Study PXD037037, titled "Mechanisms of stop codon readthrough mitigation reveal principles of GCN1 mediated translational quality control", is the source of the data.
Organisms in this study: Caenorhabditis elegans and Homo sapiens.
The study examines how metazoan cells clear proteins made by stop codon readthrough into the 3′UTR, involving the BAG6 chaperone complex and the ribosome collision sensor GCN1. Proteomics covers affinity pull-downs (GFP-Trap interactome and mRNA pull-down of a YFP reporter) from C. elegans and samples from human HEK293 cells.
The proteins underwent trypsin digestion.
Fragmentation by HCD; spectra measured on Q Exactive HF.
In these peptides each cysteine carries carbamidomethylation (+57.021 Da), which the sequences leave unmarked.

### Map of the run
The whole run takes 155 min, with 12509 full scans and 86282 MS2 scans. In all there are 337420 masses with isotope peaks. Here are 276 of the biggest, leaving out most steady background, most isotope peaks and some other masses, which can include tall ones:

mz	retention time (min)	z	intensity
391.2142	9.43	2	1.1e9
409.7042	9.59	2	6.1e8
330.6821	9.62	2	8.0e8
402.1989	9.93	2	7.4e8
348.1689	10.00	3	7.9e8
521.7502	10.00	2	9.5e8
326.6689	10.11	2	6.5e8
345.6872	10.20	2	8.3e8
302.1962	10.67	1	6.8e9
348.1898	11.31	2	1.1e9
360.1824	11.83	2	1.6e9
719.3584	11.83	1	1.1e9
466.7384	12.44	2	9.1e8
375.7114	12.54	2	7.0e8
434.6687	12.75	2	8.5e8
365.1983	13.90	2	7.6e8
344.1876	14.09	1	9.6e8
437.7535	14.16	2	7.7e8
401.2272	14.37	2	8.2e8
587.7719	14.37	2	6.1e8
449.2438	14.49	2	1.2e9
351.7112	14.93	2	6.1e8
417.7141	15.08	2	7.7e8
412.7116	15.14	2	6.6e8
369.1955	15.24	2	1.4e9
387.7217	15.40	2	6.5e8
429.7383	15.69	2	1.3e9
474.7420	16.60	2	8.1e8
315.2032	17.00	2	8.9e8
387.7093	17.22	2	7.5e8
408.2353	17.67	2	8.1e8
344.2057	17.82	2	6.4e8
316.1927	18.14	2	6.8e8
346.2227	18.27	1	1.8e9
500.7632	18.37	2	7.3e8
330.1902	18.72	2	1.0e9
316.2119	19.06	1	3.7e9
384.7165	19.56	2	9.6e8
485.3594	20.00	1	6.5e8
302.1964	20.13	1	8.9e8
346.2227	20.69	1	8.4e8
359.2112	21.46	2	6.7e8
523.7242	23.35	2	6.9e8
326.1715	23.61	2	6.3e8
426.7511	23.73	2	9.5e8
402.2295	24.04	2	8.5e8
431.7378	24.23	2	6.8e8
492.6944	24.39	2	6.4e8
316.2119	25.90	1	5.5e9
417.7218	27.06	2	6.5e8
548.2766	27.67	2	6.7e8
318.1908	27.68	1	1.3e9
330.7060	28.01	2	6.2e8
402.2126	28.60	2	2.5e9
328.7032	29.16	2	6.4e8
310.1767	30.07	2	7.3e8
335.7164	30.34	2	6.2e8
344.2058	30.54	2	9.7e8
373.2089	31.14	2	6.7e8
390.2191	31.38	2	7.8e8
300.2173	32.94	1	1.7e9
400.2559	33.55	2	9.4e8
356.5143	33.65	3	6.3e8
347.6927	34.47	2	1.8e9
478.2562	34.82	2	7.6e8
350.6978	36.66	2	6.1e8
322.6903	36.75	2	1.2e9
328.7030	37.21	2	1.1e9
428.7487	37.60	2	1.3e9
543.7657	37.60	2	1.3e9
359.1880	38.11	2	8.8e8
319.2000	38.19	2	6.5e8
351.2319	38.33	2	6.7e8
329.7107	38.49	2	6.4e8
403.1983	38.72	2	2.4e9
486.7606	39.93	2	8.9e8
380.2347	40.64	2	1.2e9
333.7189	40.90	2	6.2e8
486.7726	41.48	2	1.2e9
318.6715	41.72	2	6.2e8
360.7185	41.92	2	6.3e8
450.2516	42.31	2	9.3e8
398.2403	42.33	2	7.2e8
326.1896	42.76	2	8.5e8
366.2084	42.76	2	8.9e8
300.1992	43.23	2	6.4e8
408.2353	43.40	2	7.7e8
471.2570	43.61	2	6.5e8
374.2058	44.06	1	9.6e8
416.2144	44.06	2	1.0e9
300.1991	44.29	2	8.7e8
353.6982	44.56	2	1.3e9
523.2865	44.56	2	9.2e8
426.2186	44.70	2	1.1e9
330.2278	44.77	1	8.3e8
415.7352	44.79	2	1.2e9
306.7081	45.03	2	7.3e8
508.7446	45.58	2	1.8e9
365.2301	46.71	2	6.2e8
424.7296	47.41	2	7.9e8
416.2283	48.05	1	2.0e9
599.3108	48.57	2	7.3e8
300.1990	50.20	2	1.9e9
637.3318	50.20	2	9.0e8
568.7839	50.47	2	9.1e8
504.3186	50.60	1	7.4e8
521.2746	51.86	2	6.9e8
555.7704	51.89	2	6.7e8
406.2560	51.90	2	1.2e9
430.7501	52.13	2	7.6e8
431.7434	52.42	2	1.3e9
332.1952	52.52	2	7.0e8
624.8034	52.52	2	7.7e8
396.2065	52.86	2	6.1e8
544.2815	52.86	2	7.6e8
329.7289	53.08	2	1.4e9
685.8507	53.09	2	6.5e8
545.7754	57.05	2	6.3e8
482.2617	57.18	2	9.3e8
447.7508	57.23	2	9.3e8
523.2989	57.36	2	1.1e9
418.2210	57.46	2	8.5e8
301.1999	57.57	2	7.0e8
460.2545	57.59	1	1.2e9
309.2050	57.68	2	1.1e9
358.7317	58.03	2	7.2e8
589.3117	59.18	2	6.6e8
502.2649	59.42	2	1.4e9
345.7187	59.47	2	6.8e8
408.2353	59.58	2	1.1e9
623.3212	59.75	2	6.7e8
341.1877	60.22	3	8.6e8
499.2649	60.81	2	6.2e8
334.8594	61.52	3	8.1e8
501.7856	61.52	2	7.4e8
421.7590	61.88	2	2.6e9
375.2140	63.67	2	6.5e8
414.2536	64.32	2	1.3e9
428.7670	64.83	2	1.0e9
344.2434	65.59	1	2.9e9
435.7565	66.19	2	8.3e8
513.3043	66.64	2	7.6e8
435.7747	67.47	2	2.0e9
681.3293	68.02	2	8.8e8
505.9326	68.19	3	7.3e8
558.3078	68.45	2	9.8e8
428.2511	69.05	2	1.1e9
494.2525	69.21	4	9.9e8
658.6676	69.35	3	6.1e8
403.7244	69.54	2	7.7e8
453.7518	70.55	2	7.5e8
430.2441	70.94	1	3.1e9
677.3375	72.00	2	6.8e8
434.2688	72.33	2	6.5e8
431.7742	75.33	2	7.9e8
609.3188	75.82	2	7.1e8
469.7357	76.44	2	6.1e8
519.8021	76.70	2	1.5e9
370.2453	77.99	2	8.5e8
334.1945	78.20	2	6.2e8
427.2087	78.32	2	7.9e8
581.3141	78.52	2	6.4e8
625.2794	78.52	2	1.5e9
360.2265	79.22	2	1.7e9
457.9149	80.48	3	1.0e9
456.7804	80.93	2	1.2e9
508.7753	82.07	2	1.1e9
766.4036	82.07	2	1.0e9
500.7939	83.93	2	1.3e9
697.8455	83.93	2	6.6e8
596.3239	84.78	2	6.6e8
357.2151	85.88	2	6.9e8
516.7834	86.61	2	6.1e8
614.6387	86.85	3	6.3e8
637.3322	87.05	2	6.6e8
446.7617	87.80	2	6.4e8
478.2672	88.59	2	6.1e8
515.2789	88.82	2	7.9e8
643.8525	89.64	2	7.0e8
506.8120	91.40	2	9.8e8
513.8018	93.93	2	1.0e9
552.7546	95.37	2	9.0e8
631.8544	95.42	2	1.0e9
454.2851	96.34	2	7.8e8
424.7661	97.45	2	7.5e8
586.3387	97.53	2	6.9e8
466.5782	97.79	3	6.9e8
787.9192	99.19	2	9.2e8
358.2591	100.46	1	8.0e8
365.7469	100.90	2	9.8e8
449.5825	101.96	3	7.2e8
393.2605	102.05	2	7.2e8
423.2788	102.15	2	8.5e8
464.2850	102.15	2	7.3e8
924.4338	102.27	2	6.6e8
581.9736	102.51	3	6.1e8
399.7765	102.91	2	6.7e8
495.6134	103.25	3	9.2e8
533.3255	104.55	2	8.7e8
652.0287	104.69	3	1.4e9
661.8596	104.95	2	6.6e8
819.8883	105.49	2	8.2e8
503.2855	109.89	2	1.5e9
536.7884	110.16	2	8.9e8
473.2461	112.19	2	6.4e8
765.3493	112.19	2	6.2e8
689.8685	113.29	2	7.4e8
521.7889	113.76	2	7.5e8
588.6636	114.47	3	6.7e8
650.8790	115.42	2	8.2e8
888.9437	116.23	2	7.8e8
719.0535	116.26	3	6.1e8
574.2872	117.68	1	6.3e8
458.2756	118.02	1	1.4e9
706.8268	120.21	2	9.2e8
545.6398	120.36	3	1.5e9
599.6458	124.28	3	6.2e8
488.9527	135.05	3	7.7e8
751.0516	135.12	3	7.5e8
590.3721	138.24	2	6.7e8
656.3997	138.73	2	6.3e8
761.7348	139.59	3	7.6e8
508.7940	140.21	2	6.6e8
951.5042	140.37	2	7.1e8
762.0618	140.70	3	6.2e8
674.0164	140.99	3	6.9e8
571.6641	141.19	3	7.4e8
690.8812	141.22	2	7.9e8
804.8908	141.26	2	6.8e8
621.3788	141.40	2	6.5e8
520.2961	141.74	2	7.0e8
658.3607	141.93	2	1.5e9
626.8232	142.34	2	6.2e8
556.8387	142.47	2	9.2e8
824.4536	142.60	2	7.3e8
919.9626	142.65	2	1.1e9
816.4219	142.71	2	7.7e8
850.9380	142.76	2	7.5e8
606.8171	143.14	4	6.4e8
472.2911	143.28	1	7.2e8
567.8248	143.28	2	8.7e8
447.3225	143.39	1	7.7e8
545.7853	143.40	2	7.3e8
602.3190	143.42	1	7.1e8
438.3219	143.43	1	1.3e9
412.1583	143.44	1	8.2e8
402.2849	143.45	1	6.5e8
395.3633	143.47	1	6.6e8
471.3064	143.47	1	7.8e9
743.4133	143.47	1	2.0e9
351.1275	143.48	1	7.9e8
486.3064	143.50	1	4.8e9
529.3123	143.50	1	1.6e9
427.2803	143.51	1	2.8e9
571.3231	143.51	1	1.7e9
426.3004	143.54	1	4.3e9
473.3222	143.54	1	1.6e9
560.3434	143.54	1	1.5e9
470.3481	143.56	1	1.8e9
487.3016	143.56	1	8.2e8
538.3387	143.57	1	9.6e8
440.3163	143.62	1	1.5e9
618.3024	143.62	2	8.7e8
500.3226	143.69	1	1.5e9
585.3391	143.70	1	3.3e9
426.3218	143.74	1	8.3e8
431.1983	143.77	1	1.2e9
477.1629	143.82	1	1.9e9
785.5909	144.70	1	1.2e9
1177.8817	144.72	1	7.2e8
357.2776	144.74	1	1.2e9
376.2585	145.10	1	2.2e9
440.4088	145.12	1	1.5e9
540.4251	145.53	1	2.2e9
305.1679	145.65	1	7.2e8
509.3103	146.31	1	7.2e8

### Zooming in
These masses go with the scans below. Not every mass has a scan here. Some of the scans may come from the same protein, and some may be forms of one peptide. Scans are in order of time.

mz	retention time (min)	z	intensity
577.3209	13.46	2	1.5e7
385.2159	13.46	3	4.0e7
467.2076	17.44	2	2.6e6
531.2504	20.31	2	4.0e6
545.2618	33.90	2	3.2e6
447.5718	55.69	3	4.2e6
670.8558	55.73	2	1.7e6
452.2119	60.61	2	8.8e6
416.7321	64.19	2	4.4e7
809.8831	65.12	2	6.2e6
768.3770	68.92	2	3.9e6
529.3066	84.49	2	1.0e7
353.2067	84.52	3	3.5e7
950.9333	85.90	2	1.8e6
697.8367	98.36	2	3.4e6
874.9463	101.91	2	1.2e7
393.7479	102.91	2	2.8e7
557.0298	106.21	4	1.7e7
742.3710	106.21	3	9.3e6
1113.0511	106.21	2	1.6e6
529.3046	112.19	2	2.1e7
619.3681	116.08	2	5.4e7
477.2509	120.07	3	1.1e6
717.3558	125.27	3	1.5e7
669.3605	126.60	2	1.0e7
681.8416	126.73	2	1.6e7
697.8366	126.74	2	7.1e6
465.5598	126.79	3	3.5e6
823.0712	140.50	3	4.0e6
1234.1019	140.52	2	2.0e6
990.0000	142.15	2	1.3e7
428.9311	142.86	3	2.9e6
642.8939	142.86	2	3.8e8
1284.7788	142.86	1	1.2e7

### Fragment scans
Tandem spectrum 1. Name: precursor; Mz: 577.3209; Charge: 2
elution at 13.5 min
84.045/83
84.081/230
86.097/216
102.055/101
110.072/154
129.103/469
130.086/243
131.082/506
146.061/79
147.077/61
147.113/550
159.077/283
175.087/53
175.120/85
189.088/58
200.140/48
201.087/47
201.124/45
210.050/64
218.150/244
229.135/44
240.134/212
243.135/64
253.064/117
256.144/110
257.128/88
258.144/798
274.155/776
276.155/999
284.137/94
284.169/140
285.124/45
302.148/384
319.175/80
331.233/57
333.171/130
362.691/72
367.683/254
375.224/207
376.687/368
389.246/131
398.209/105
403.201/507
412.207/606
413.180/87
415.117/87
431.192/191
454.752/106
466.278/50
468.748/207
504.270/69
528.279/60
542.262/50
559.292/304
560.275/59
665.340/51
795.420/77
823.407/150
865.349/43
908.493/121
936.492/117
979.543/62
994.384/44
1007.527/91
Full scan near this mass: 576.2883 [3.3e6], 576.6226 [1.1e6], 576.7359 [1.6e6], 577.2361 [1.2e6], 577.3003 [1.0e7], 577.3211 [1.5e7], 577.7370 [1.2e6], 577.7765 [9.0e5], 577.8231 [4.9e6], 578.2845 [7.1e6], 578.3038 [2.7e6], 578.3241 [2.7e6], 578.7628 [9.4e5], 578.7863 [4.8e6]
Suggested sequence: LREEHSALAK (prob. 98%)
Identified fragments:
- 84.045: imm E-H2O
- 84.081: imm K-NH3
- 86.097: imm L/I
- 102.055: imm E
- 110.072: imm H
- 129.103: y1-H2O
- 130.086: y1-NH3
- 147.113: y1
- 200.140: y2-H2O
- 201.124: y2-NH3
- 218.150: y2
- 331.233: y3
- 333.171: b5²⁺
- 367.683: b6-H2O²⁺
- 376.687: b6²⁺
- 403.201: b7-H2O²⁺
- 412.207: b7²⁺
- 468.748: b8²⁺
- 504.270: b9²⁺
- 528.279: b4
- 665.340: b5
- 823.407: b7
- 908.493: a8
- 936.492: b8
- 1007.527: b9

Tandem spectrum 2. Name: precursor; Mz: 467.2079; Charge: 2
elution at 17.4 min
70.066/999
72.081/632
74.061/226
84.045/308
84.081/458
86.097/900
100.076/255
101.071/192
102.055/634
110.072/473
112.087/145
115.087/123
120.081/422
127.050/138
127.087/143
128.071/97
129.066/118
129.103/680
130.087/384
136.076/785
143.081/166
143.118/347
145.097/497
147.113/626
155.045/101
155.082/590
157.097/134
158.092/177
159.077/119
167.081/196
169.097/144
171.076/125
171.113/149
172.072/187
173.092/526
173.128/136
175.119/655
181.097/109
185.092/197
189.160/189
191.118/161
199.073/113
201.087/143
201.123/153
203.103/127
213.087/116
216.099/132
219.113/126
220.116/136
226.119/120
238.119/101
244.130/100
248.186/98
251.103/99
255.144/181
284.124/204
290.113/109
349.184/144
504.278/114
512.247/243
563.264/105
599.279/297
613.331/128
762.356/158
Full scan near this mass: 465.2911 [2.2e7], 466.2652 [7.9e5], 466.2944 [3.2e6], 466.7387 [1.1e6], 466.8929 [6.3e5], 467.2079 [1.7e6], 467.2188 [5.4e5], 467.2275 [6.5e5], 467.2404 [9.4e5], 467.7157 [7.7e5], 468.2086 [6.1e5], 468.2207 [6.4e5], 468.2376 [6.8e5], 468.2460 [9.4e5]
Suggested sequence: GNYSYSSR (prob. 85%)
Identified fragments:
- 112.087: imm R-NH3
- 136.076: imm Y
- 155.045: b2-NH3
- 158.092: y1-NH3
- 172.072: b2
- 175.119: y1
- 349.184: y3
- 512.247: y4
- 599.279: y5

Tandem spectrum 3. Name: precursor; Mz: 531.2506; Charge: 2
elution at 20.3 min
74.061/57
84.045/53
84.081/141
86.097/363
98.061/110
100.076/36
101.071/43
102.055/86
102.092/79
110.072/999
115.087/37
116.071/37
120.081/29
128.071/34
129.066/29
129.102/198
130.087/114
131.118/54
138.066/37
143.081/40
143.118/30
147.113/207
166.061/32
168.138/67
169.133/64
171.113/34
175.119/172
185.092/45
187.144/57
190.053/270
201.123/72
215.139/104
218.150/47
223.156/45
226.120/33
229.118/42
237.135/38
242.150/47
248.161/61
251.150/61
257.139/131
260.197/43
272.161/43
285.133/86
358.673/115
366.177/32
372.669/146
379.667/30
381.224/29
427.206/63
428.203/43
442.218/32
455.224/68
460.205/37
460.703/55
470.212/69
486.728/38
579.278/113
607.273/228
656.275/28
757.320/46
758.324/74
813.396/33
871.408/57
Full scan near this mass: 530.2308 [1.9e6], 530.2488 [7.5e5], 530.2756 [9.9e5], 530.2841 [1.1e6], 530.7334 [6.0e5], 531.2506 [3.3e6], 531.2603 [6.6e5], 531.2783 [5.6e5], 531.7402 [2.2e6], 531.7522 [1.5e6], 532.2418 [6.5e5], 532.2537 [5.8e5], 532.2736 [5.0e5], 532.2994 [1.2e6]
Suggested sequence: HFNAHHLDA (prob. 40%)
Identified fragments:
- 86.097: imm L/I
- 110.072: imm H
- 120.081: imm F
- 257.139: a2
- 285.133: b2
- 366.177: internal HLD
- 372.669: b6²⁺
- 442.218: a4
- 455.224: y4
- 460.205: internal NAHH
- 470.212: b4
- 486.728: b8²⁺
- 579.278: a5
- 607.273: b5

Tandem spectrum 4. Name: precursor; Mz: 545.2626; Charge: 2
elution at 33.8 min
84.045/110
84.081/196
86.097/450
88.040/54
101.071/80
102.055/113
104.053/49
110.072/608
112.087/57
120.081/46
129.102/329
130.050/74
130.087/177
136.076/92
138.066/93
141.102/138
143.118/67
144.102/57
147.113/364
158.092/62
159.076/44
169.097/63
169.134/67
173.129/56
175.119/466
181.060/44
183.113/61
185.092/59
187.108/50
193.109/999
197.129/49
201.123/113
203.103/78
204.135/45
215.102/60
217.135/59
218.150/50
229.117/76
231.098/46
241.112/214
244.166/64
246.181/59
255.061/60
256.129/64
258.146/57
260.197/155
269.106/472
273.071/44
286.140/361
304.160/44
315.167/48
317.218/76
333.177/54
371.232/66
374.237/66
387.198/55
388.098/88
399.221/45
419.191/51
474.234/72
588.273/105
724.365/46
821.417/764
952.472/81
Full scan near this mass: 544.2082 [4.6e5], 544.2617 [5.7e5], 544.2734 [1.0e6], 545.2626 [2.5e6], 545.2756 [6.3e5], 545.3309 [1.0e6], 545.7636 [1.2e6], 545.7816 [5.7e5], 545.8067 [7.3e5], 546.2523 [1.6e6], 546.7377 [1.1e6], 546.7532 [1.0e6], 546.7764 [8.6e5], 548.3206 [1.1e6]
Suggested sequence: HMPSAYVER (prob. 98%)
Identified fragments:
- 84.045: imm E-H2O
- 102.055: imm E
- 104.053: imm M
- 110.072: imm H
- 112.087: imm R-NH3
- 136.076: imm Y
- 158.092: y1-NH3
- 175.119: y1
- 241.112: a2
- 256.129: internal PSA
- 269.106: b2
- 304.160: y2
- 419.191: internal PSAY
- 724.365: y6
- 821.417: y7
- 952.472: y8

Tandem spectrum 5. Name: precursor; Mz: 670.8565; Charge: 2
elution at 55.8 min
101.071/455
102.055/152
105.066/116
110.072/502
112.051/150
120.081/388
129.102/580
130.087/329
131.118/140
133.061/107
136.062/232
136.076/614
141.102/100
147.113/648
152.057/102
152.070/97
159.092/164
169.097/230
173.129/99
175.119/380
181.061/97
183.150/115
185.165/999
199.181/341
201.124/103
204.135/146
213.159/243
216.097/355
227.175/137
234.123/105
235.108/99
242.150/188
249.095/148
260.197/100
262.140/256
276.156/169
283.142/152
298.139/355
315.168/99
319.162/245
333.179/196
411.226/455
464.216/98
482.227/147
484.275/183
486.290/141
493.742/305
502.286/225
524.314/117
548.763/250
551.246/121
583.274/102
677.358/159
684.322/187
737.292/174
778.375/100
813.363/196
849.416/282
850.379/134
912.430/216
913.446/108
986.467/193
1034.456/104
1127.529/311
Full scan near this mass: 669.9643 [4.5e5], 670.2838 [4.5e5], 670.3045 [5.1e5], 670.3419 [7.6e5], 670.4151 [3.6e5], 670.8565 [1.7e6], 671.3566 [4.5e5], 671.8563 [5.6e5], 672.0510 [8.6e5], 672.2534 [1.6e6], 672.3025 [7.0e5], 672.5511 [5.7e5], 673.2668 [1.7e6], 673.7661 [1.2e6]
Suggested sequence: LLQHANISMADK (prob. 99%)
Identified fragments:
- 101.071: imm Q
- 110.072: imm H
- 129.102: y1-H2O
- 130.087: y1-NH3
- 147.113: y1
- 199.181: a2
- 227.175: b2
- 262.140: y2
- 315.168: y3-H2O
- 333.179: y3
- 464.216: y4
- 493.742: y9²⁺
- 548.763: y10-H2O²⁺
- 551.246: y5
- 778.375: y7
- 849.416: y8
- 986.467: y9
Probably mixed in: LVSQVETTYGDK [z=2] - b2 213.159, y3 319.162, y4 482.227, y5 583.274, y6 684.322, y7 813.363, y8 912.430

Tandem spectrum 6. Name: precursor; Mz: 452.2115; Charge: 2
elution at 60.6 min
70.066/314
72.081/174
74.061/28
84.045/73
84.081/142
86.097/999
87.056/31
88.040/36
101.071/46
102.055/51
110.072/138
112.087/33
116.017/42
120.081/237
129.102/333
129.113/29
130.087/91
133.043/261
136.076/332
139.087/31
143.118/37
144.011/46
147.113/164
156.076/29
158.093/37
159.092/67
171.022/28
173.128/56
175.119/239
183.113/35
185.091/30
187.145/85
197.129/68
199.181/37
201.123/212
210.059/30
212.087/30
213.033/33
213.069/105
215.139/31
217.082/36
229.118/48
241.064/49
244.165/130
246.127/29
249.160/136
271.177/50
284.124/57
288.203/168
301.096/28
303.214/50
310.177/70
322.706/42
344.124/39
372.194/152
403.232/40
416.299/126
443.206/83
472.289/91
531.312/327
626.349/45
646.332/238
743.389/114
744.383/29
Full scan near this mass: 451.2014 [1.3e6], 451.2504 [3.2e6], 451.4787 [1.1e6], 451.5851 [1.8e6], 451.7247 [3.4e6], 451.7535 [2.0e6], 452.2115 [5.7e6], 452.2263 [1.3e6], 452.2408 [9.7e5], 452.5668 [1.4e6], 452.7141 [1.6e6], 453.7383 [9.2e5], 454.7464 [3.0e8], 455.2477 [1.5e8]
Suggested sequence: CPDGWLR (prob. 99%)
Identified fragments:
- 70.066: imm P
- 86.097: imm L/I
- 88.040: imm D
- 112.087: imm R-NH3
- 129.113: imm R
- 133.043: a1
- 158.093: y1-NH3
- 159.092: imm W
- 175.119: y1
- 271.177: y2-NH3
- 288.203: y2
- 372.194: y6²⁺
- 443.206: precursor-H2O²⁺
- 531.312: y4
- 646.332: y5
- 743.389: y6

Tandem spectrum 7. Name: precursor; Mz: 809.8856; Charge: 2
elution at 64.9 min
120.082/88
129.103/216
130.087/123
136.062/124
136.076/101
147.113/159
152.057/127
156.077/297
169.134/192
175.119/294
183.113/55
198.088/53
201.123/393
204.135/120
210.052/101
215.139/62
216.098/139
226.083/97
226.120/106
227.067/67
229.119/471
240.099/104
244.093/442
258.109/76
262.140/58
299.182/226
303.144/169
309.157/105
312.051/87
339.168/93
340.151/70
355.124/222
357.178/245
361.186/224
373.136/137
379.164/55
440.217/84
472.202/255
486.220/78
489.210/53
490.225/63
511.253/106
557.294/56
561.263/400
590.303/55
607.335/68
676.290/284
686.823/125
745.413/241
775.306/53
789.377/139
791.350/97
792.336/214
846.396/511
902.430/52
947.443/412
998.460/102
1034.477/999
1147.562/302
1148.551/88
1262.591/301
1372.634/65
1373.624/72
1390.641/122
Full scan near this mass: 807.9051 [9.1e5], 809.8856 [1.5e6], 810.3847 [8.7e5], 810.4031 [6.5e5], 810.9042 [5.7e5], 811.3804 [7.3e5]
Suggested sequence: VEQDLSTGIDAEGER (prob. 99%)
Identified fragments:
- 175.119: y1
- 201.123: a2
- 216.098: internal QD-CO
- 229.119: b2
- 240.099: internal EQ-H2O
- 244.093: internal QD
- 258.109: internal EQ
- 339.168: b3-H2O
- 340.151: b3-NH3
- 355.124: internal EQD-H2O
- 357.178: b3
- 361.186: y3
- 373.136: internal EQD
- 472.202: b4
- 486.220: internal EQDL
- 490.225: y4
- 561.263: y5
- 676.290: y6
- 686.823: y13-H2O²⁺
- 789.377: y7
- 846.396: y8
- 947.443: y9
- 1034.477: y10
- 1147.562: y11
- 1262.591: y12
- 1372.634: y13-H2O
- 1373.624: y13-NH3
- 1390.641: y13

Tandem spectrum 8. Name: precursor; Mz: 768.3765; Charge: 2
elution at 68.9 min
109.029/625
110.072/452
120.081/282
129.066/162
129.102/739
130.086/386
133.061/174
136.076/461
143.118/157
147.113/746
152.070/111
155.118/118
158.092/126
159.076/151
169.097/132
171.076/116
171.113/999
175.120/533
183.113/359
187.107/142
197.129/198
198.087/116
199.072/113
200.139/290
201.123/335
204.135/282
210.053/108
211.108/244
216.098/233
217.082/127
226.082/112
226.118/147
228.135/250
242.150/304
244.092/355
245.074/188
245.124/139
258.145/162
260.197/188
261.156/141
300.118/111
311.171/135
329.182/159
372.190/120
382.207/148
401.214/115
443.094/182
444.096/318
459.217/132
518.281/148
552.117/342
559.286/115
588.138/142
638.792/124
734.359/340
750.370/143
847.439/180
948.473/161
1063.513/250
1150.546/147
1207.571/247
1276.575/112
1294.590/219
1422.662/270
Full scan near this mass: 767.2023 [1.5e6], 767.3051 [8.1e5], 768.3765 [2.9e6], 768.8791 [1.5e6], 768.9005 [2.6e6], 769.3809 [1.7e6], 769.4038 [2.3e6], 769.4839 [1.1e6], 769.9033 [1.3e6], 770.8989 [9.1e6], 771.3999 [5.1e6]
Suggested sequence: IGASGSDTLSEEEIK (prob. 99%)
Identified fragments:
- 129.102: y1-H2O
- 130.086: y1-NH3
- 143.118: a2
- 147.113: y1
- 171.113: b2
- 198.087: internal GAS-H2O
- 216.098: internal GAS
- 242.150: b3
- 260.197: y2
- 311.171: b4-H2O
- 329.182: b4
- 518.281: y4
- 638.792: y12-H2O²⁺
- 734.359: y6
- 847.439: y7
- 1063.513: y9
- 1150.546: y10
- 1207.571: y11
- 1294.590: y12
- 1422.662: y14

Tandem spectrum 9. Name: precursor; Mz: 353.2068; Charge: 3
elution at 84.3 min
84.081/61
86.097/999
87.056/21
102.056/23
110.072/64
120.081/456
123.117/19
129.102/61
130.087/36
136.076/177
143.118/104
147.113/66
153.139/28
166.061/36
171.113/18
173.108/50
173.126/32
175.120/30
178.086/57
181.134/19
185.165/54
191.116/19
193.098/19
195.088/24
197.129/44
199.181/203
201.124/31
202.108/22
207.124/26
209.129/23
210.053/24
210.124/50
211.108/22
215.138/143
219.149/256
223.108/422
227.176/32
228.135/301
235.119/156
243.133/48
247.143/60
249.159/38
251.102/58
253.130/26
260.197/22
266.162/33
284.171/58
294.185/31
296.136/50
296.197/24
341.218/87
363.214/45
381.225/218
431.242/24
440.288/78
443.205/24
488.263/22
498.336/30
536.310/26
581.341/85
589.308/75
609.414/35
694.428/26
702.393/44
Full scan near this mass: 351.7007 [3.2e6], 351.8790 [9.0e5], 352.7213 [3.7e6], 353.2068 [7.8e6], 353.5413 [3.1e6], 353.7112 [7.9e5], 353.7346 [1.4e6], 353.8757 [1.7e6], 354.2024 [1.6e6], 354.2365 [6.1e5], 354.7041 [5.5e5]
Suggested sequence: SYLISLPHK (prob. 85%)
Identified fragments:
- 84.081: imm K-NH3
- 86.097: imm L/I
- 110.072: imm H
- 129.102: y1-H2O
- 130.087: y1-NH3
- 136.076: imm Y
- 147.113: y1
- 191.116: y3²⁺
- 199.181: internal LI-CO
- 201.124: internal IS
- 207.124: internal PH-CO
- 223.108: a2
- 227.176: internal LI
- 235.119: internal PH
- 251.102: b2
- 266.162: y2-H2O
- 284.171: y2
- 363.214: y3-H2O
- 381.225: y3
- 581.341: y5
- 694.428: y6

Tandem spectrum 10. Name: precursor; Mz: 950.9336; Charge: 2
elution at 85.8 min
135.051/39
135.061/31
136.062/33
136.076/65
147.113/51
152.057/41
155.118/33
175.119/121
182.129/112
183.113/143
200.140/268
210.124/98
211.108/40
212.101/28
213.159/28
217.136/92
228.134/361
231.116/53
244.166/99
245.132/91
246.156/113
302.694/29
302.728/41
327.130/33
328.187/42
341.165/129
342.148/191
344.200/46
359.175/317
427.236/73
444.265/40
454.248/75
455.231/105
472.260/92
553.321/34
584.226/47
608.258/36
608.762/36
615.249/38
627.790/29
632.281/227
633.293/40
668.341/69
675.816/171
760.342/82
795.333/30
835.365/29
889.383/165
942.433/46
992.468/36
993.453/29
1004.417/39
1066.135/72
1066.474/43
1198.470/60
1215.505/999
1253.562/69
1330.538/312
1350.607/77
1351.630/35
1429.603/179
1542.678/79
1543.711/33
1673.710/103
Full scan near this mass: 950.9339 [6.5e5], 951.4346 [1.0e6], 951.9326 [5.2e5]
Suggested sequence: QVMLVDPNDEQPCEAR (prob. 99%)
Identified fragments:
- 175.119: y1
- 200.140: a2
- 210.124: b2-H2O
- 211.108: b2-NH3
- 212.101: internal PN
- 213.159: internal LV
- 217.136: internal ML-CO
- 228.134: b2
- 231.116: internal VM
- 245.132: internal ML
- 246.156: y2
- 327.130: internal DPN
- 328.187: internal LVD
- 341.165: b3-H2O
- 342.148: b3-NH3
- 344.200: internal VML
- 359.175: b3
- 444.265: a4
- 454.248: b4-H2O
- 455.231: b4-NH3
- 472.260: b4
- 553.321: b5-H2O
- 608.258: y10²⁺
- 608.762: y10²⁺ isotope
- 615.249: y5-NH3
- 632.281: y5
- 668.341: b6-H2O
- 760.342: y6
- 889.383: y7
- 1004.417: y8
- 1198.470: y10-NH3
- 1215.505: y10
- 1330.538: y11
- 1429.603: y12
- 1542.678: y13
- 1673.710: y14

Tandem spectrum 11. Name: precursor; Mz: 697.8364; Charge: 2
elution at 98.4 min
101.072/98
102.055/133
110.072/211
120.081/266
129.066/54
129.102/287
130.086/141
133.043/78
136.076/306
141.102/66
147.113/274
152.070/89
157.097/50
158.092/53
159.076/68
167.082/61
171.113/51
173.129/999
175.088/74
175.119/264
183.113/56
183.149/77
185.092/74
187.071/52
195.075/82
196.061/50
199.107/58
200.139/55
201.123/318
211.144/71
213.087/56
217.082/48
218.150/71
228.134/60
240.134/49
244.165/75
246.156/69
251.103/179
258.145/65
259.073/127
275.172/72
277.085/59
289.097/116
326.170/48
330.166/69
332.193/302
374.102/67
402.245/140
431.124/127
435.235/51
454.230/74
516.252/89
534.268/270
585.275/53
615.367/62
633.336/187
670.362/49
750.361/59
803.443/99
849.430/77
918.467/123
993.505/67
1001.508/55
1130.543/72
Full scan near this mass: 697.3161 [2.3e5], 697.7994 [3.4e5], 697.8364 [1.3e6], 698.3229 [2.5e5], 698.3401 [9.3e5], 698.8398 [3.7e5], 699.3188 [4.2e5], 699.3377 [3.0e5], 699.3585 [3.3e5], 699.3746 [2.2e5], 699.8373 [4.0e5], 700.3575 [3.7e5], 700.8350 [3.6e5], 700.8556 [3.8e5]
Suggested sequence: SIEM[Oxidation]DGLVW[Oxidation]GGAK (prob. 90%)
Identified fragments:
- 102.055: imm E
- 129.102: y1-H2O
- 130.086: y1-NH3
- 147.113: y1
- 173.129: a2
- 183.113: b2-H2O
- 200.139: y2-H2O
- 201.123: b2
- 218.150: y2
- 258.145: y3-NH3
- 275.172: y3
- 330.166: b3
- 332.193: y4
- 534.268: y5
- 633.336: y6
- 803.443: y8
- 918.467: y9
- 1001.508: y10-CH4SO
- 1130.543: y11-CH4SO

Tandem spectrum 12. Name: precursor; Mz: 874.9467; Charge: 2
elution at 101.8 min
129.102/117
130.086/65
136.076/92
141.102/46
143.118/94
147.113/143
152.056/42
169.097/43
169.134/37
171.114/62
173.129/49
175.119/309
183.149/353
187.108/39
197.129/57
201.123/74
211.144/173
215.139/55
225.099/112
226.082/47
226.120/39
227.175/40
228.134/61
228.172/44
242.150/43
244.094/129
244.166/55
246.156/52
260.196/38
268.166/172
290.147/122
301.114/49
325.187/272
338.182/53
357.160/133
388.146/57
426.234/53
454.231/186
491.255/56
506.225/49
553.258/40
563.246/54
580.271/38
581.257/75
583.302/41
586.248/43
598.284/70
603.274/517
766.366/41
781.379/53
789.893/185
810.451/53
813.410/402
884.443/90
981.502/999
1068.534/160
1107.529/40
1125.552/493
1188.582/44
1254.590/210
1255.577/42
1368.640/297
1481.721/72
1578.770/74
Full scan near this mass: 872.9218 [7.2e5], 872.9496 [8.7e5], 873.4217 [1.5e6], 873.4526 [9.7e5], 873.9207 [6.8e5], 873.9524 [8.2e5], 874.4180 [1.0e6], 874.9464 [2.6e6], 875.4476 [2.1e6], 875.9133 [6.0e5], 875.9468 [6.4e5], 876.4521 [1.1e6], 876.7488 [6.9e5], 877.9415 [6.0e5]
Suggested sequence: GLPLNEGSPAPLPSEDR (prob. 99%)
Identified fragments:
- 141.102: internal PA-CO
- 143.118: a2
- 169.097: internal PA
- 171.114: b2
- 175.119: y1
- 183.149: internal LP-CO
- 211.144: internal LP
- 226.082: internal NE-H2O
- 228.134: internal LN
- 244.094: internal NE
- 268.166: b3
- 290.147: y2
- 301.114: internal NEG
- 325.187: internal PLN
- 388.146: internal NEGS
- 454.231: internal PLNE
- 491.255: y9²⁺
- 506.225: y4
- 586.248: y5-NH3
- 598.284: internal PLNEGS
- 603.274: y5
- 781.379: y15-NH3²⁺
- 789.893: y15²⁺
- 813.410: y7
- 884.443: y8
- 981.502: y9
- 1068.534: y10
- 1125.552: y11
- 1254.590: y12
- 1368.640: y13
- 1481.721: y14
- 1578.770: y15

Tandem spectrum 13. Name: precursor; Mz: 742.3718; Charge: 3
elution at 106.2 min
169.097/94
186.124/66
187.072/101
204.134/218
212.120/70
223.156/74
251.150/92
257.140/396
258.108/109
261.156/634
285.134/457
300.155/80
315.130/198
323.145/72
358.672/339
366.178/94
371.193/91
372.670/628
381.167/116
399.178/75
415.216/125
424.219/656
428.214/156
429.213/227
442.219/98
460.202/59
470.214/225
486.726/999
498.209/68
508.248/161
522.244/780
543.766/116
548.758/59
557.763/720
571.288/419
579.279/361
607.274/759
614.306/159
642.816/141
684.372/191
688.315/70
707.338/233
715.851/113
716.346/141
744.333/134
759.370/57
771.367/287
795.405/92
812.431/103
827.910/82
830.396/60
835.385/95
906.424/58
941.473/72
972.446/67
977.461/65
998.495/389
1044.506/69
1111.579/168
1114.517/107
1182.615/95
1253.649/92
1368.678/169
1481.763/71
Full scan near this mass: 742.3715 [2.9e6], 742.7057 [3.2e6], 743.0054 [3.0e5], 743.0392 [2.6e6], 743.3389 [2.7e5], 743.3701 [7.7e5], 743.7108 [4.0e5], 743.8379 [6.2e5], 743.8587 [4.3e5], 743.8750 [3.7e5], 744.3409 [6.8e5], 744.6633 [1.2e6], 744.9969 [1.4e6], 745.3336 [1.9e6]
Suggested sequence: HFNAHHLDAALGEQLFYGGK (prob. 99%)
Identified fragments:
- 186.124: y2-H2O
- 187.072: internal DA
- 204.134: y2
- 223.156: internal HL-CO
- 251.150: internal HL
- 257.140: a2
- 258.108: internal EQ
- 261.156: y3
- 285.134: b2
- 300.155: internal LDA
- 315.130: internal GEQ
- 323.145: internal NAH
- 366.178: internal HLD
- 371.193: internal EQL
- 372.670: b6²⁺
- 381.167: b3-H2O
- 399.178: b3
- 424.219: y4
- 428.214: internal LGEQ
- 429.213: b7²⁺
- 442.219: a4
- 460.202: internal NAHH
- 470.214: b4
- 486.726: b8²⁺
- 522.244: b9²⁺
- 548.758: b10-H2O²⁺
- 557.763: b10²⁺
- 571.288: y5
- 579.279: a5
- 607.274: b5
- 614.306: b11²⁺
- 642.816: b12²⁺
- 684.372: y6
- 707.338: b13²⁺
- 744.333: b6
- 771.367: b14²⁺
- 795.405: y7-NH3
- 812.431: y7
- 827.910: b15²⁺
- 941.473: y8
- 972.446: b8
- 998.495: y9
- 1111.579: y10
- 1114.517: b10
- 1182.615: y11
- 1253.649: y12
- 1368.678: y13
- 1481.763: y14

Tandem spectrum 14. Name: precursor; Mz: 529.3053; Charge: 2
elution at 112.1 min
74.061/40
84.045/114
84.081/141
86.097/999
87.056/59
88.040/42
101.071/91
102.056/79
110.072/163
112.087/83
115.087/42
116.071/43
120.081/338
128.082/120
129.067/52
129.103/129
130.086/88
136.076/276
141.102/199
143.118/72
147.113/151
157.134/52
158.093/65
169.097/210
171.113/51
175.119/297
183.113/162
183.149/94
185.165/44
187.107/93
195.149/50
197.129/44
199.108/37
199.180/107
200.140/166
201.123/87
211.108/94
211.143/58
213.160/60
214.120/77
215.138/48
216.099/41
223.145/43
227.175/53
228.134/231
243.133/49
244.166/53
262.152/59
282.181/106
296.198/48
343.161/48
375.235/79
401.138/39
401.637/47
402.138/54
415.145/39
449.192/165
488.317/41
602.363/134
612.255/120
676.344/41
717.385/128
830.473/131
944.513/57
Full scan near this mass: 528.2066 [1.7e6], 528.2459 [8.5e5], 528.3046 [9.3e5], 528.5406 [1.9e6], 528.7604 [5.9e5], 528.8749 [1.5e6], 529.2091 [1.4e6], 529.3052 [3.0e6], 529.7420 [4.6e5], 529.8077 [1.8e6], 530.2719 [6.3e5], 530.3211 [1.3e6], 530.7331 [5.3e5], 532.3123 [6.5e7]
Suggested sequence: LNLDNIISR (prob. 99%)
Identified fragments:
- 86.097: imm L/I
- 87.056: imm N
- 88.040: imm D
- 112.087: imm R-NH3
- 158.093: y1-NH3
- 175.119: y1
- 200.140: a2
- 211.108: b2-NH3
- 228.134: b2
- 262.152: y2
- 343.161: internal NLD
- 375.235: y3
- 488.317: y4
- 602.363: y5
- 717.385: y6
- 830.473: y7
- 944.513: y8

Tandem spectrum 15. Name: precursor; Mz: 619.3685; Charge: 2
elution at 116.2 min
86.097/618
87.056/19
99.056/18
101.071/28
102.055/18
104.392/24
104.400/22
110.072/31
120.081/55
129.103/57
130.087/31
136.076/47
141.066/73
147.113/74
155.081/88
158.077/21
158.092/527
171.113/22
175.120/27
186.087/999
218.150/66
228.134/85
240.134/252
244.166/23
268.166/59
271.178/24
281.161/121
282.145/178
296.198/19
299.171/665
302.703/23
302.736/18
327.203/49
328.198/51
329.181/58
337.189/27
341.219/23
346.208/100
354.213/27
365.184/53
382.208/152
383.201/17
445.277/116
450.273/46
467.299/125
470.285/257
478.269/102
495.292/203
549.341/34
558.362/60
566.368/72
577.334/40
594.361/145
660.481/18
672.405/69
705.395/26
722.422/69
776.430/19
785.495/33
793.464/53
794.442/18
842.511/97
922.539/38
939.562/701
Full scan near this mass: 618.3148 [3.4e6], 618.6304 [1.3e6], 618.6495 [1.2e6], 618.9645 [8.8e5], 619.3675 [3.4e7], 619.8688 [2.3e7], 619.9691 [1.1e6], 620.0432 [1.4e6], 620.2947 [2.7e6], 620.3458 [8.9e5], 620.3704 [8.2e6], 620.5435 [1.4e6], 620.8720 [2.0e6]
Suggested sequence: NAIPGLNLVQAK (prob. 99%)
Identified fragments:
- 86.097: imm L/I
- 87.056: a1
- 101.071: imm Q
- 129.103: y1-H2O
- 130.087: y1-NH3
- 147.113: y1
- 155.081: internal PG
- 158.092: a2
- 171.113: internal GL
- 186.087: b2
- 218.150: y2
- 228.134: internal LN
- 268.166: internal IPG
- 271.178: a3
- 281.161: b3-H2O
- 282.145: b3-NH3
- 299.171: b3
- 327.203: internal NLV
- 328.198: y3-H2O
- 329.181: y3-NH3
- 341.219: internal LNL
- 346.208: y3
- 382.208: internal PGLN
- 445.277: y4
- 470.285: y9²⁺
- 495.292: internal PGLNL
- 558.362: y5
- 594.361: internal PGLNLV
- 672.405: y6
- 776.430: b8-NH3
- 785.495: y7
- 793.464: b8
- 842.511: y8
- 922.539: y9-NH3
- 939.562: y9

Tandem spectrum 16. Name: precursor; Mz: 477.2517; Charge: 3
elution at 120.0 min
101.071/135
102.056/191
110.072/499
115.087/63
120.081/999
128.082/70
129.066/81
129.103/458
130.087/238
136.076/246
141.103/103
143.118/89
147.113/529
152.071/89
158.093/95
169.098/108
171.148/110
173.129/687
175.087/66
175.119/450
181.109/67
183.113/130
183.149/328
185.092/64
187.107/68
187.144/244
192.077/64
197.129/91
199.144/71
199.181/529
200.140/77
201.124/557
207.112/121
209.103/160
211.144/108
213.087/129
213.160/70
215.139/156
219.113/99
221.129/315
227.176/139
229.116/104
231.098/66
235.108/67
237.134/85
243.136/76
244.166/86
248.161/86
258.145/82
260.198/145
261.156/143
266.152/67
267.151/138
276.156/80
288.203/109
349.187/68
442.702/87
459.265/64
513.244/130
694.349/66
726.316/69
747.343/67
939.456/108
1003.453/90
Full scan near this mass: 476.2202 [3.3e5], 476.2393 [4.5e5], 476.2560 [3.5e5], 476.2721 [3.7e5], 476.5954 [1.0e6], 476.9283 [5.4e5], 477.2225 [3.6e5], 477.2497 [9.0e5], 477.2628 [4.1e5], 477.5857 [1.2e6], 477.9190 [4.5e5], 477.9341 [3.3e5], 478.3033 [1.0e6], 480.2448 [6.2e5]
Suggested sequence: LLSITEM[Oxidation]LHDNK (prob. 90%)
Identified fragments:
- 102.056: imm E
- 110.072: imm H
- 129.103: y1-H2O
- 130.087: y1-NH3
- 147.113: y1
- 199.181: a2
- 227.176: b2
- 261.156: y2
- 442.702: y7-H2O²⁺
- 513.244: y4
- 939.456: y8-CH4SO
- 1003.453: y8

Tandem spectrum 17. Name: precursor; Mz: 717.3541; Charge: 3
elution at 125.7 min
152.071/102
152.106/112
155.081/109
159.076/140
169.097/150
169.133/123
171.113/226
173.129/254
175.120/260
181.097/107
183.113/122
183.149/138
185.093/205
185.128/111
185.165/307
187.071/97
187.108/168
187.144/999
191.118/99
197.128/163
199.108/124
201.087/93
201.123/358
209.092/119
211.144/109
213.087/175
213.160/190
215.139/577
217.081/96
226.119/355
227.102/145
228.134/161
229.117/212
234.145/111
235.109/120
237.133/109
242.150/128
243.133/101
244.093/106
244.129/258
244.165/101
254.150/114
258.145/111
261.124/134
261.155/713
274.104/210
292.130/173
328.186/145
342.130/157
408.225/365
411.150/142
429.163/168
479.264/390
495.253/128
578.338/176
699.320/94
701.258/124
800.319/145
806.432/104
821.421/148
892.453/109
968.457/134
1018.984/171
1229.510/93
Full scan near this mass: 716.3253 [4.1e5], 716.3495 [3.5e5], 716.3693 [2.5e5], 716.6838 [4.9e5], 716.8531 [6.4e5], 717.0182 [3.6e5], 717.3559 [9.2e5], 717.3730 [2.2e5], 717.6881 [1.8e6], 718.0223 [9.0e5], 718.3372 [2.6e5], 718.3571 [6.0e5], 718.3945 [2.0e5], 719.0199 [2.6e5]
Suggested sequence: ITGDFEDH[Oxidation]VQSVDIVAFNK (prob. 35%)
Identified fragments:
- 187.144: a2
- 197.128: b2-H2O
- 215.139: b2
- 244.129: y2-NH3
- 244.165: a3
- 254.150: b3-H2O
- 261.155: y2
- 274.104: internal TGD
- 328.186: internal VDI
- 408.225: y3
- 479.264: y4
- 578.338: y5
- 806.432: y7
- 968.457: y17²⁺
- 1018.984: y18²⁺

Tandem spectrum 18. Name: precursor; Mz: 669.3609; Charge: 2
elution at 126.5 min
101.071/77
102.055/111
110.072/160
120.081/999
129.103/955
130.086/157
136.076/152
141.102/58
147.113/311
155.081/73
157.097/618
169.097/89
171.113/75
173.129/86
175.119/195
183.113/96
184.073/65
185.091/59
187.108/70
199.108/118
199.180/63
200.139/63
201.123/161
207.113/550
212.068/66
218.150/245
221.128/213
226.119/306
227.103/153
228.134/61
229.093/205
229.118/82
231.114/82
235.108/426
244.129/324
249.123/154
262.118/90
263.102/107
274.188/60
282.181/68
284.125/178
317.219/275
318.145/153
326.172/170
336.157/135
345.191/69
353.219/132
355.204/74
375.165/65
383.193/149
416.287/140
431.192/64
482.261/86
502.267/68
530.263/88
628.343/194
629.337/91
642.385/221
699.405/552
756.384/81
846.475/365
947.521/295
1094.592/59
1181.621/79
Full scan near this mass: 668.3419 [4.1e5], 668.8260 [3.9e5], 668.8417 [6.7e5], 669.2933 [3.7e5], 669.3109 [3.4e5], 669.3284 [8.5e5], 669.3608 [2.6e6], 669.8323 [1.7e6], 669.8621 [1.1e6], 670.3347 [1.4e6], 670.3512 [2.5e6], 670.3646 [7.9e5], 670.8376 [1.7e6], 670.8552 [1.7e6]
Suggested sequence: GVSFTFGPEVVAK (prob. 99%)
Identified fragments:
- 102.055: imm E
- 120.081: imm F
- 129.103: a2
- 130.086: y1-NH3
- 147.113: y1
- 155.081: internal GP
- 157.097: b2
- 169.097: internal VS-H2O
- 171.113: internal VA
- 187.108: internal VS
- 199.108: internal PE-CO
- 200.139: y2-H2O
- 201.123: y2-NH3
- 207.113: internal SF-CO
- 218.150: y2
- 221.128: internal FT-CO
- 226.119: b3-H2O
- 227.103: internal PE
- 229.118: internal EV
- 231.114: internal FT-H2O
- 235.108: internal SF
- 244.129: b3
- 249.123: internal FT
- 284.125: internal GPE
- 317.219: y3
- 318.145: internal SFT-H2O
- 326.172: internal PEV
- 336.157: internal SFT
- 383.193: internal GPEV
- 416.287: y4
- 431.192: internal FGPE
- 642.385: y6
- 699.405: y7
- 846.475: y8
- 947.521: y9
- 1094.592: y10
- 1181.621: y11

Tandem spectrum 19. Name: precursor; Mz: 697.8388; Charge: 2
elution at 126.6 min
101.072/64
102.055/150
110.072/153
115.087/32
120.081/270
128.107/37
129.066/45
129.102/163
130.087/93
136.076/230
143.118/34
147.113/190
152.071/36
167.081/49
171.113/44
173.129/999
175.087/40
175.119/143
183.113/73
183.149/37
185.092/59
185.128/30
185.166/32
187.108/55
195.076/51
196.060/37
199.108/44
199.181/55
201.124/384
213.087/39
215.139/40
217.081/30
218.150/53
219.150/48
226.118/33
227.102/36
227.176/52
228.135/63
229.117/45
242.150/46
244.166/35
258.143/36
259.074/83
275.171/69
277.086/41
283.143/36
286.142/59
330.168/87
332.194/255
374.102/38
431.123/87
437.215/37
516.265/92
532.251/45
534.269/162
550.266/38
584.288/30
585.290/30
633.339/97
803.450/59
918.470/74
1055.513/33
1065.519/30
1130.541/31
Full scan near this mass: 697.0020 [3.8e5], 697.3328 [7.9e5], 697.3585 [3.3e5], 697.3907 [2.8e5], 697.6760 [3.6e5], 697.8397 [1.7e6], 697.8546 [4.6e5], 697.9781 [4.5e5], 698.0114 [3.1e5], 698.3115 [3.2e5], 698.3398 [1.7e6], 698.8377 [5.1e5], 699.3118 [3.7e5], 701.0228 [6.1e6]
Same precursor as scan 11, but 28 min later. The peaks in common include scan 11's y1, y2, y3, y4, y5, y6, y8 and y9.
Suggested sequence: SIEM[Oxidation]DGLVW[Oxidation]GGAK (prob. 90%)
Identified fragments:
- 101.072: internal GA-CO
- 102.055: imm E
- 129.066: internal GA
- 129.102: y1-H2O
- 130.087: y1-NH3
- 143.118: internal GL-CO
- 147.113: y1
- 171.113: internal GL
- 173.129: a2
- 183.113: b2-H2O
- 201.124: b2
- 218.150: y2
- 258.143: y3-NH3
- 259.074: internal EM[Oxidation]-H2O
- 275.171: y3
- 277.086: internal EM[Oxidation]
- 286.142: internal DGL
- 330.168: b3
- 332.194: y4
- 534.269: y5
- 633.339: y6
- 803.450: y8
- 918.470: y9

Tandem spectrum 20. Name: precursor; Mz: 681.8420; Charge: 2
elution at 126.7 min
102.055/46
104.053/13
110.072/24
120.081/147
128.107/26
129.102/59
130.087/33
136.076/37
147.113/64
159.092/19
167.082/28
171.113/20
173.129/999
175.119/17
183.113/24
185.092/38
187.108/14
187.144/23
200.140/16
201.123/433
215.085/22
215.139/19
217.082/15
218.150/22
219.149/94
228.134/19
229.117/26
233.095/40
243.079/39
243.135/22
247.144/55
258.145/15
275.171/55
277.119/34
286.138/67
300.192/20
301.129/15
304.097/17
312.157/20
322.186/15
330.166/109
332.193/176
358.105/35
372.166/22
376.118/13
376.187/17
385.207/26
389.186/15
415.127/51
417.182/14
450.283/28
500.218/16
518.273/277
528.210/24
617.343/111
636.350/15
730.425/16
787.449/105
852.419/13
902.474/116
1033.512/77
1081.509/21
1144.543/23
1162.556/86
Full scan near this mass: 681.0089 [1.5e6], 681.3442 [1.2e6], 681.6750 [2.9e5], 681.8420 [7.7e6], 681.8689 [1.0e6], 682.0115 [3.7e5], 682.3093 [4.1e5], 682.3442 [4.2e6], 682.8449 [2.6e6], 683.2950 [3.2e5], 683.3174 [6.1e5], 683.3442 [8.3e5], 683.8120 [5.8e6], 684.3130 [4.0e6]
Compared with scan 11, this peptide measures about 31.99 Da lighter. The peaks in common include scan 11's b2, b3, y1, y2, y3 and y4.
Suggested sequence: SIEMDGLVWGGAK (prob. 99%)
Identified fragments:
- 102.055: imm E
- 104.053: imm M
- 129.102: y1-H2O
- 130.087: y1-NH3
- 147.113: y1
- 159.092: imm W
- 171.113: internal GL
- 173.129: a2
- 183.113: b2-H2O
- 200.140: y2-H2O
- 201.123: b2
- 215.139: internal IE-CO
- 218.150: y2
- 243.135: internal IE
- 258.145: y3-NH3
- 275.171: y3
- 286.138: internal DGL
- 301.129: internal WGG
- 304.097: internal MDG
- 312.157: b3-H2O
- 330.166: b3
- 332.193: y4
- 358.105: internal EMD-H2O
- 372.166: internal WGGA
- 376.118: internal EMD
- 385.207: internal DGLV
- 417.182: internal MDGL
- 518.273: y5
- 617.343: y6
- 730.425: y7
- 787.449: y8
- 902.474: y9
- 1033.512: y10
- 1144.543: y11-H2O
- 1162.556: y11
Probably mixed in: VFEVSLGDLNNSEADFRK [z=3] - b2 247.144, b3 376.187, y3 450.283, y5 636.350, y7 852.419

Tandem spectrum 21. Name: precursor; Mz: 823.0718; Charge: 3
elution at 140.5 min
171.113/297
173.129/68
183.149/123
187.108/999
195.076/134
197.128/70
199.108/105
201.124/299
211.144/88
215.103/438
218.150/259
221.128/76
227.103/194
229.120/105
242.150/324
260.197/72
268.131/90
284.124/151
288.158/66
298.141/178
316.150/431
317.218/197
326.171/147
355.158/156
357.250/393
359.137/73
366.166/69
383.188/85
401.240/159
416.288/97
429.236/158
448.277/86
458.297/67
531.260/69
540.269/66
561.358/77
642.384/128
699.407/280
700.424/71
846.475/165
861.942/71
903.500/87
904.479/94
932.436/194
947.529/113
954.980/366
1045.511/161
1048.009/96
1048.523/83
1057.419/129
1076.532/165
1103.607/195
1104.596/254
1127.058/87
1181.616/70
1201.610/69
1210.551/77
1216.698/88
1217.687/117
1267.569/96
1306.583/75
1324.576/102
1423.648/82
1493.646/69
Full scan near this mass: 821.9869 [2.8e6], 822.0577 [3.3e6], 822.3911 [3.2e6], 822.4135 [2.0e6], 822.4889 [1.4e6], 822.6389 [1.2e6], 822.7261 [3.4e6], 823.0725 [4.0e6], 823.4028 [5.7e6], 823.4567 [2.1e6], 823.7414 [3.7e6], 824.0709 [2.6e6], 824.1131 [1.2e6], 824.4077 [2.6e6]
Against scan 18, this peptide measures about 1129.49 Da heavier. Shared peaks include that scan's y2, y3, y4, y6, y7, y8, y9 and y11.
Suggested sequence: DVTGWGENDRGVSFTFGPEVVAK (prob. 99%)
Identified fragments:
- 171.113: internal VA
- 187.108: a2
- 199.108: internal PE-CO
- 201.124: y2-NH3
- 215.103: b2
- 218.150: y2
- 227.103: internal PE
- 229.120: internal EV
- 284.124: internal GPE
- 288.158: a3
- 298.141: b3-H2O
- 316.150: b3
- 317.218: y3
- 326.171: internal PEV
- 355.158: b4-H2O
- 416.288: y4
- 642.384: y6
- 699.407: y7
- 846.475: y8
- 861.942: y16²⁺
- 947.529: y9
- 954.980: y18²⁺
- 1048.009: y19²⁺
- 1076.532: y20²⁺
- 1127.058: y21²⁺
- 1181.616: y11

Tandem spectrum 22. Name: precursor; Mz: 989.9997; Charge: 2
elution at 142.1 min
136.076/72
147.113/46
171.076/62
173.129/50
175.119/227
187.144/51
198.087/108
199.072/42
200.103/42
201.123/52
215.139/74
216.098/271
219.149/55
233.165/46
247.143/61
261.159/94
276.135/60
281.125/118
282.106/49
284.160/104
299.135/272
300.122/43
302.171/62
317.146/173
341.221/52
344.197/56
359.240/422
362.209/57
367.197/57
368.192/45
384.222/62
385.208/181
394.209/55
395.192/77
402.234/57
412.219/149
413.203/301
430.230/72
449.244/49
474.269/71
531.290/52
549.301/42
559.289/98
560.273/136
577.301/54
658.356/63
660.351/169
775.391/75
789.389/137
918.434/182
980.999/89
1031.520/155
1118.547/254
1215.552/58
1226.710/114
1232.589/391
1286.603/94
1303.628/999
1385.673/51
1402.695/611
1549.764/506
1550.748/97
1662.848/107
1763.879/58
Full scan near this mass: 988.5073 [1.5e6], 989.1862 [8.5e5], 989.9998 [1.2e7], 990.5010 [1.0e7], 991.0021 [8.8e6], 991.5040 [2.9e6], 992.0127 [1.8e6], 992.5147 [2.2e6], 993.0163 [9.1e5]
Suggested sequence: QSTLFVANSIEEWDAIR (prob. 99%)
Identified fragments:
- 173.129: internal SI-CO
- 175.119: y1
- 187.144: internal TL-CO
- 198.087: b2-H2O
- 199.072: b2-NH3
- 201.123: internal SI
- 215.139: internal TL
- 216.098: b2
- 219.149: internal FV-CO
- 233.165: internal LF-CO
- 247.143: internal FV
- 261.159: internal LF
- 284.160: internal STL-H2O
- 299.135: b3-H2O
- 300.122: b3-NH3
- 302.171: internal STL
- 317.146: b3
- 344.197: internal TLF-H2O
- 359.240: y3
- 362.209: internal TLF
- 402.234: a4
- 412.219: b4-H2O
- 413.203: b4-NH3
- 430.230: b4
- 474.269: y4
- 549.301: a5
- 559.289: b5-H2O
- 560.273: b5-NH3
- 577.301: b5
- 658.356: b6-H2O
- 660.351: y5
- 775.391: y13²⁺
- 789.389: y6
- 918.434: y7
- 980.999: precursor-H2O²⁺
- 1031.520: y8
- 1118.547: y9
- 1232.589: y10
- 1286.603: y11-NH3
- 1303.628: y11
- 1385.673: y12-NH3
- 1402.695: y12
- 1549.764: y13
- 1662.848: y14

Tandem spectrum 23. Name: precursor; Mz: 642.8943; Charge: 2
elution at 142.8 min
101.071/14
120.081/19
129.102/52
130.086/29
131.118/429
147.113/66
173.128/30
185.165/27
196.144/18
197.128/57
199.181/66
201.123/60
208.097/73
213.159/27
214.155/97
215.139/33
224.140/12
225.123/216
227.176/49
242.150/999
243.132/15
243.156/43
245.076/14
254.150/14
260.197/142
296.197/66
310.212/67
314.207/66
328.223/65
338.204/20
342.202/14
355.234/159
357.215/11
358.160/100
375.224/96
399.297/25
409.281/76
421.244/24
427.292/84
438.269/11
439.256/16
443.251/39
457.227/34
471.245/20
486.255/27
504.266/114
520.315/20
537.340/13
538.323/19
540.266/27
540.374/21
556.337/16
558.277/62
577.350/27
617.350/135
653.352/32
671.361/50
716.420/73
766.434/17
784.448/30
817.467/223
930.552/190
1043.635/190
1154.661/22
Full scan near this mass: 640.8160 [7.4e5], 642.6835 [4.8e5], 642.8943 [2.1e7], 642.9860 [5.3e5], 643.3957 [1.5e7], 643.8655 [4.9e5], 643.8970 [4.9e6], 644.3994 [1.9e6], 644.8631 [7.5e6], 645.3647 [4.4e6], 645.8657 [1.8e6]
Suggested sequence: LQIITVIEDLK (prob. 99%)
Identified fragments:
- 101.071: imm Q
- 129.102: y1-H2O
- 130.086: y1-NH3
- 147.113: y1
- 173.128: internal TV-CO
- 185.165: internal VI-CO
- 197.128: internal IT-H2O
- 199.181: internal II-CO
- 201.123: internal TV
- 213.159: internal VI
- 214.155: a2
- 215.139: internal IT
- 224.140: b2-H2O
- 225.123: b2-NH3
- 227.176: internal II
- 242.150: b2
- 243.132: internal IE
- 245.076: internal ED
- 260.197: y2
- 296.197: internal ITV-H2O
- 310.212: internal IIT-H2O
- 314.207: internal ITV
- 328.223: internal IIT
- 338.204: b3-NH3
- 342.202: internal VIE
- 355.234: b3
- 357.215: y3-H2O
- 358.160: internal IED
- 375.224: y3
- 427.292: internal IITV
- 443.251: internal TVIE
- 457.227: internal VIED
- 471.245: internal IEDL
- 486.255: y4-H2O
- 504.266: y4
- 577.350: y10-H2O²⁺
- 617.350: y5
- 716.420: y6
- 817.467: y7
- 930.552: y8
- 1043.635: y9
- 1154.661: y10-NH3

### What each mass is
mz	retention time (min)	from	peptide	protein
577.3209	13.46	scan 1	LREEHSALAK	eef-1B.2
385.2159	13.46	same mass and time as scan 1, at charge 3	LREEHSALAK	eef-1B.2
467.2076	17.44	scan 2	GNYSYSSR	C18B2.3
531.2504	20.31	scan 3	HFNAHHLDA (only a guess)	eef-1B.2, if the peptide is right
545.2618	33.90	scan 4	HMPSAYVER	mrpl-24
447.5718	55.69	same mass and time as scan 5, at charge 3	LLQHANISMADK	unc-18
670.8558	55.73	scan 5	LLQHANISMADK	unc-18
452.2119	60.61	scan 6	CPDGWLR	clec-87 (or a close relative)
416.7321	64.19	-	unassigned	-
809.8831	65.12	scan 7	VEQDLSTGIDAEGER	unc-18
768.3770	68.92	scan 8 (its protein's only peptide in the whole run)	IGASGSDTLSEEEIK	npp-11 (rests on one peptide)
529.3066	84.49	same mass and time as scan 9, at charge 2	SYLISLPHK	mpk-1
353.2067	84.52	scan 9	SYLISLPHK	mpk-1
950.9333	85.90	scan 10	QVMLVDPNDEQPCEAR	mrpl-24
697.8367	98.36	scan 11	SIEM[Oxidation]DGLVW[Oxidation]GGAK	eef-1B.2 (or a close relative)
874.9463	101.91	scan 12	GLPLNEGSPAPLPSEDR	mrpl-12
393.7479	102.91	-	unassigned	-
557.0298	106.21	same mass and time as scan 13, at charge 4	HFNAHHLDAALGEQLFYGGK	eef-1B.2
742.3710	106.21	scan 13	HFNAHHLDAALGEQLFYGGK	eef-1B.2
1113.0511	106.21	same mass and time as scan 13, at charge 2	HFNAHHLDAALGEQLFYGGK	eef-1B.2
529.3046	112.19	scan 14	LNLDNIISR	gsp-2
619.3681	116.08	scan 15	NAIPGLNLVQAK	mrpl-12
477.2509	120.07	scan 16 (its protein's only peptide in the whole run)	LLSITEM[Oxidation]LHDNK	sir-2.1 (rests on one peptide)
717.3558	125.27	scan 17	ITGDFEDH[Oxidation]VQSVDIVAFNK (only a guess)	eef-1B.2 (or a close relative), if the peptide is right
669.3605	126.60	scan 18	GVSFTFGPEVVAK	gsp-2
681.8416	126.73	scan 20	SIEMDGLVWGGAK	eef-1B.2 (or a close relative)
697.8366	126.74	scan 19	SIEM[Oxidation]DGLVW[Oxidation]GGAK	eef-1B.2 (or a close relative)
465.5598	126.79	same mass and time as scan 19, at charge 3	SIEM[Oxidation]DGLVW[Oxidation]GGAK	eef-1B.2 (or a close relative)
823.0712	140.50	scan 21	DVTGWGENDRGVSFTFGPEVVAK	gsp-2
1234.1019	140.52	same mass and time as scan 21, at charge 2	DVTGWGENDRGVSFTFGPEVVAK	gsp-2
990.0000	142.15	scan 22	QSTLFVANSIEEWDAIR	clec-87
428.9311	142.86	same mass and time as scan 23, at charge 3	LQIITVIEDLK	eef-1B.2 (or a close relative)
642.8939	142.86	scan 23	LQIITVIEDLK	eef-1B.2 (or a close relative)
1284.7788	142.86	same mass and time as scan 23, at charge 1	LQIITVIEDLK	eef-1B.2 (or a close relative)

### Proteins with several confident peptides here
- Scans 1, 11, 13, 19, 20 and 23: 4 peptides of Probable elongation factor 1-beta/1-delta 2 (eef-1B.2, Q9U2H9). These scans cover residues 12-31, 82-91, 201-213 and 224-234 of its 263 residues. 2 of the peptides could also come from a close relative. Scans 3 and 17 may belong here too.
- Scans 4 and 10: 2 peptides of Large ribosomal subunit protein uL24m (mrpl-24, P91353). These scans cover residues 22-30 and 177-192 of its 278 residues.
- Scans 5 and 7: 2 peptides of Acetylcholine regulator unc-18 (unc-18, P34815). These scans cover residues 367-381 and 425-436 of its 591 residues.
- Scans 6 and 22: 2 peptides of C-type lectin domain-containing protein 87 (clec-87, Q9XVS3). These scans cover residues 86-92 and 118-134 of its 233 residues. 1 of the peptides could also come from a close relative.
- Scans 12 and 15: 2 peptides of Mitochondrial Ribosomal Protein, Large (mrpl-12, O18180). These scans cover residues 24-40 and 126-137 of its 173 residues.
- Scans 14, 18 and 21: 3 peptides of Serine/threonine-protein phosphatase PP1-beta (gsp-2, P48727). These scans cover residues 6-14 and 211-233 of its 333 residues.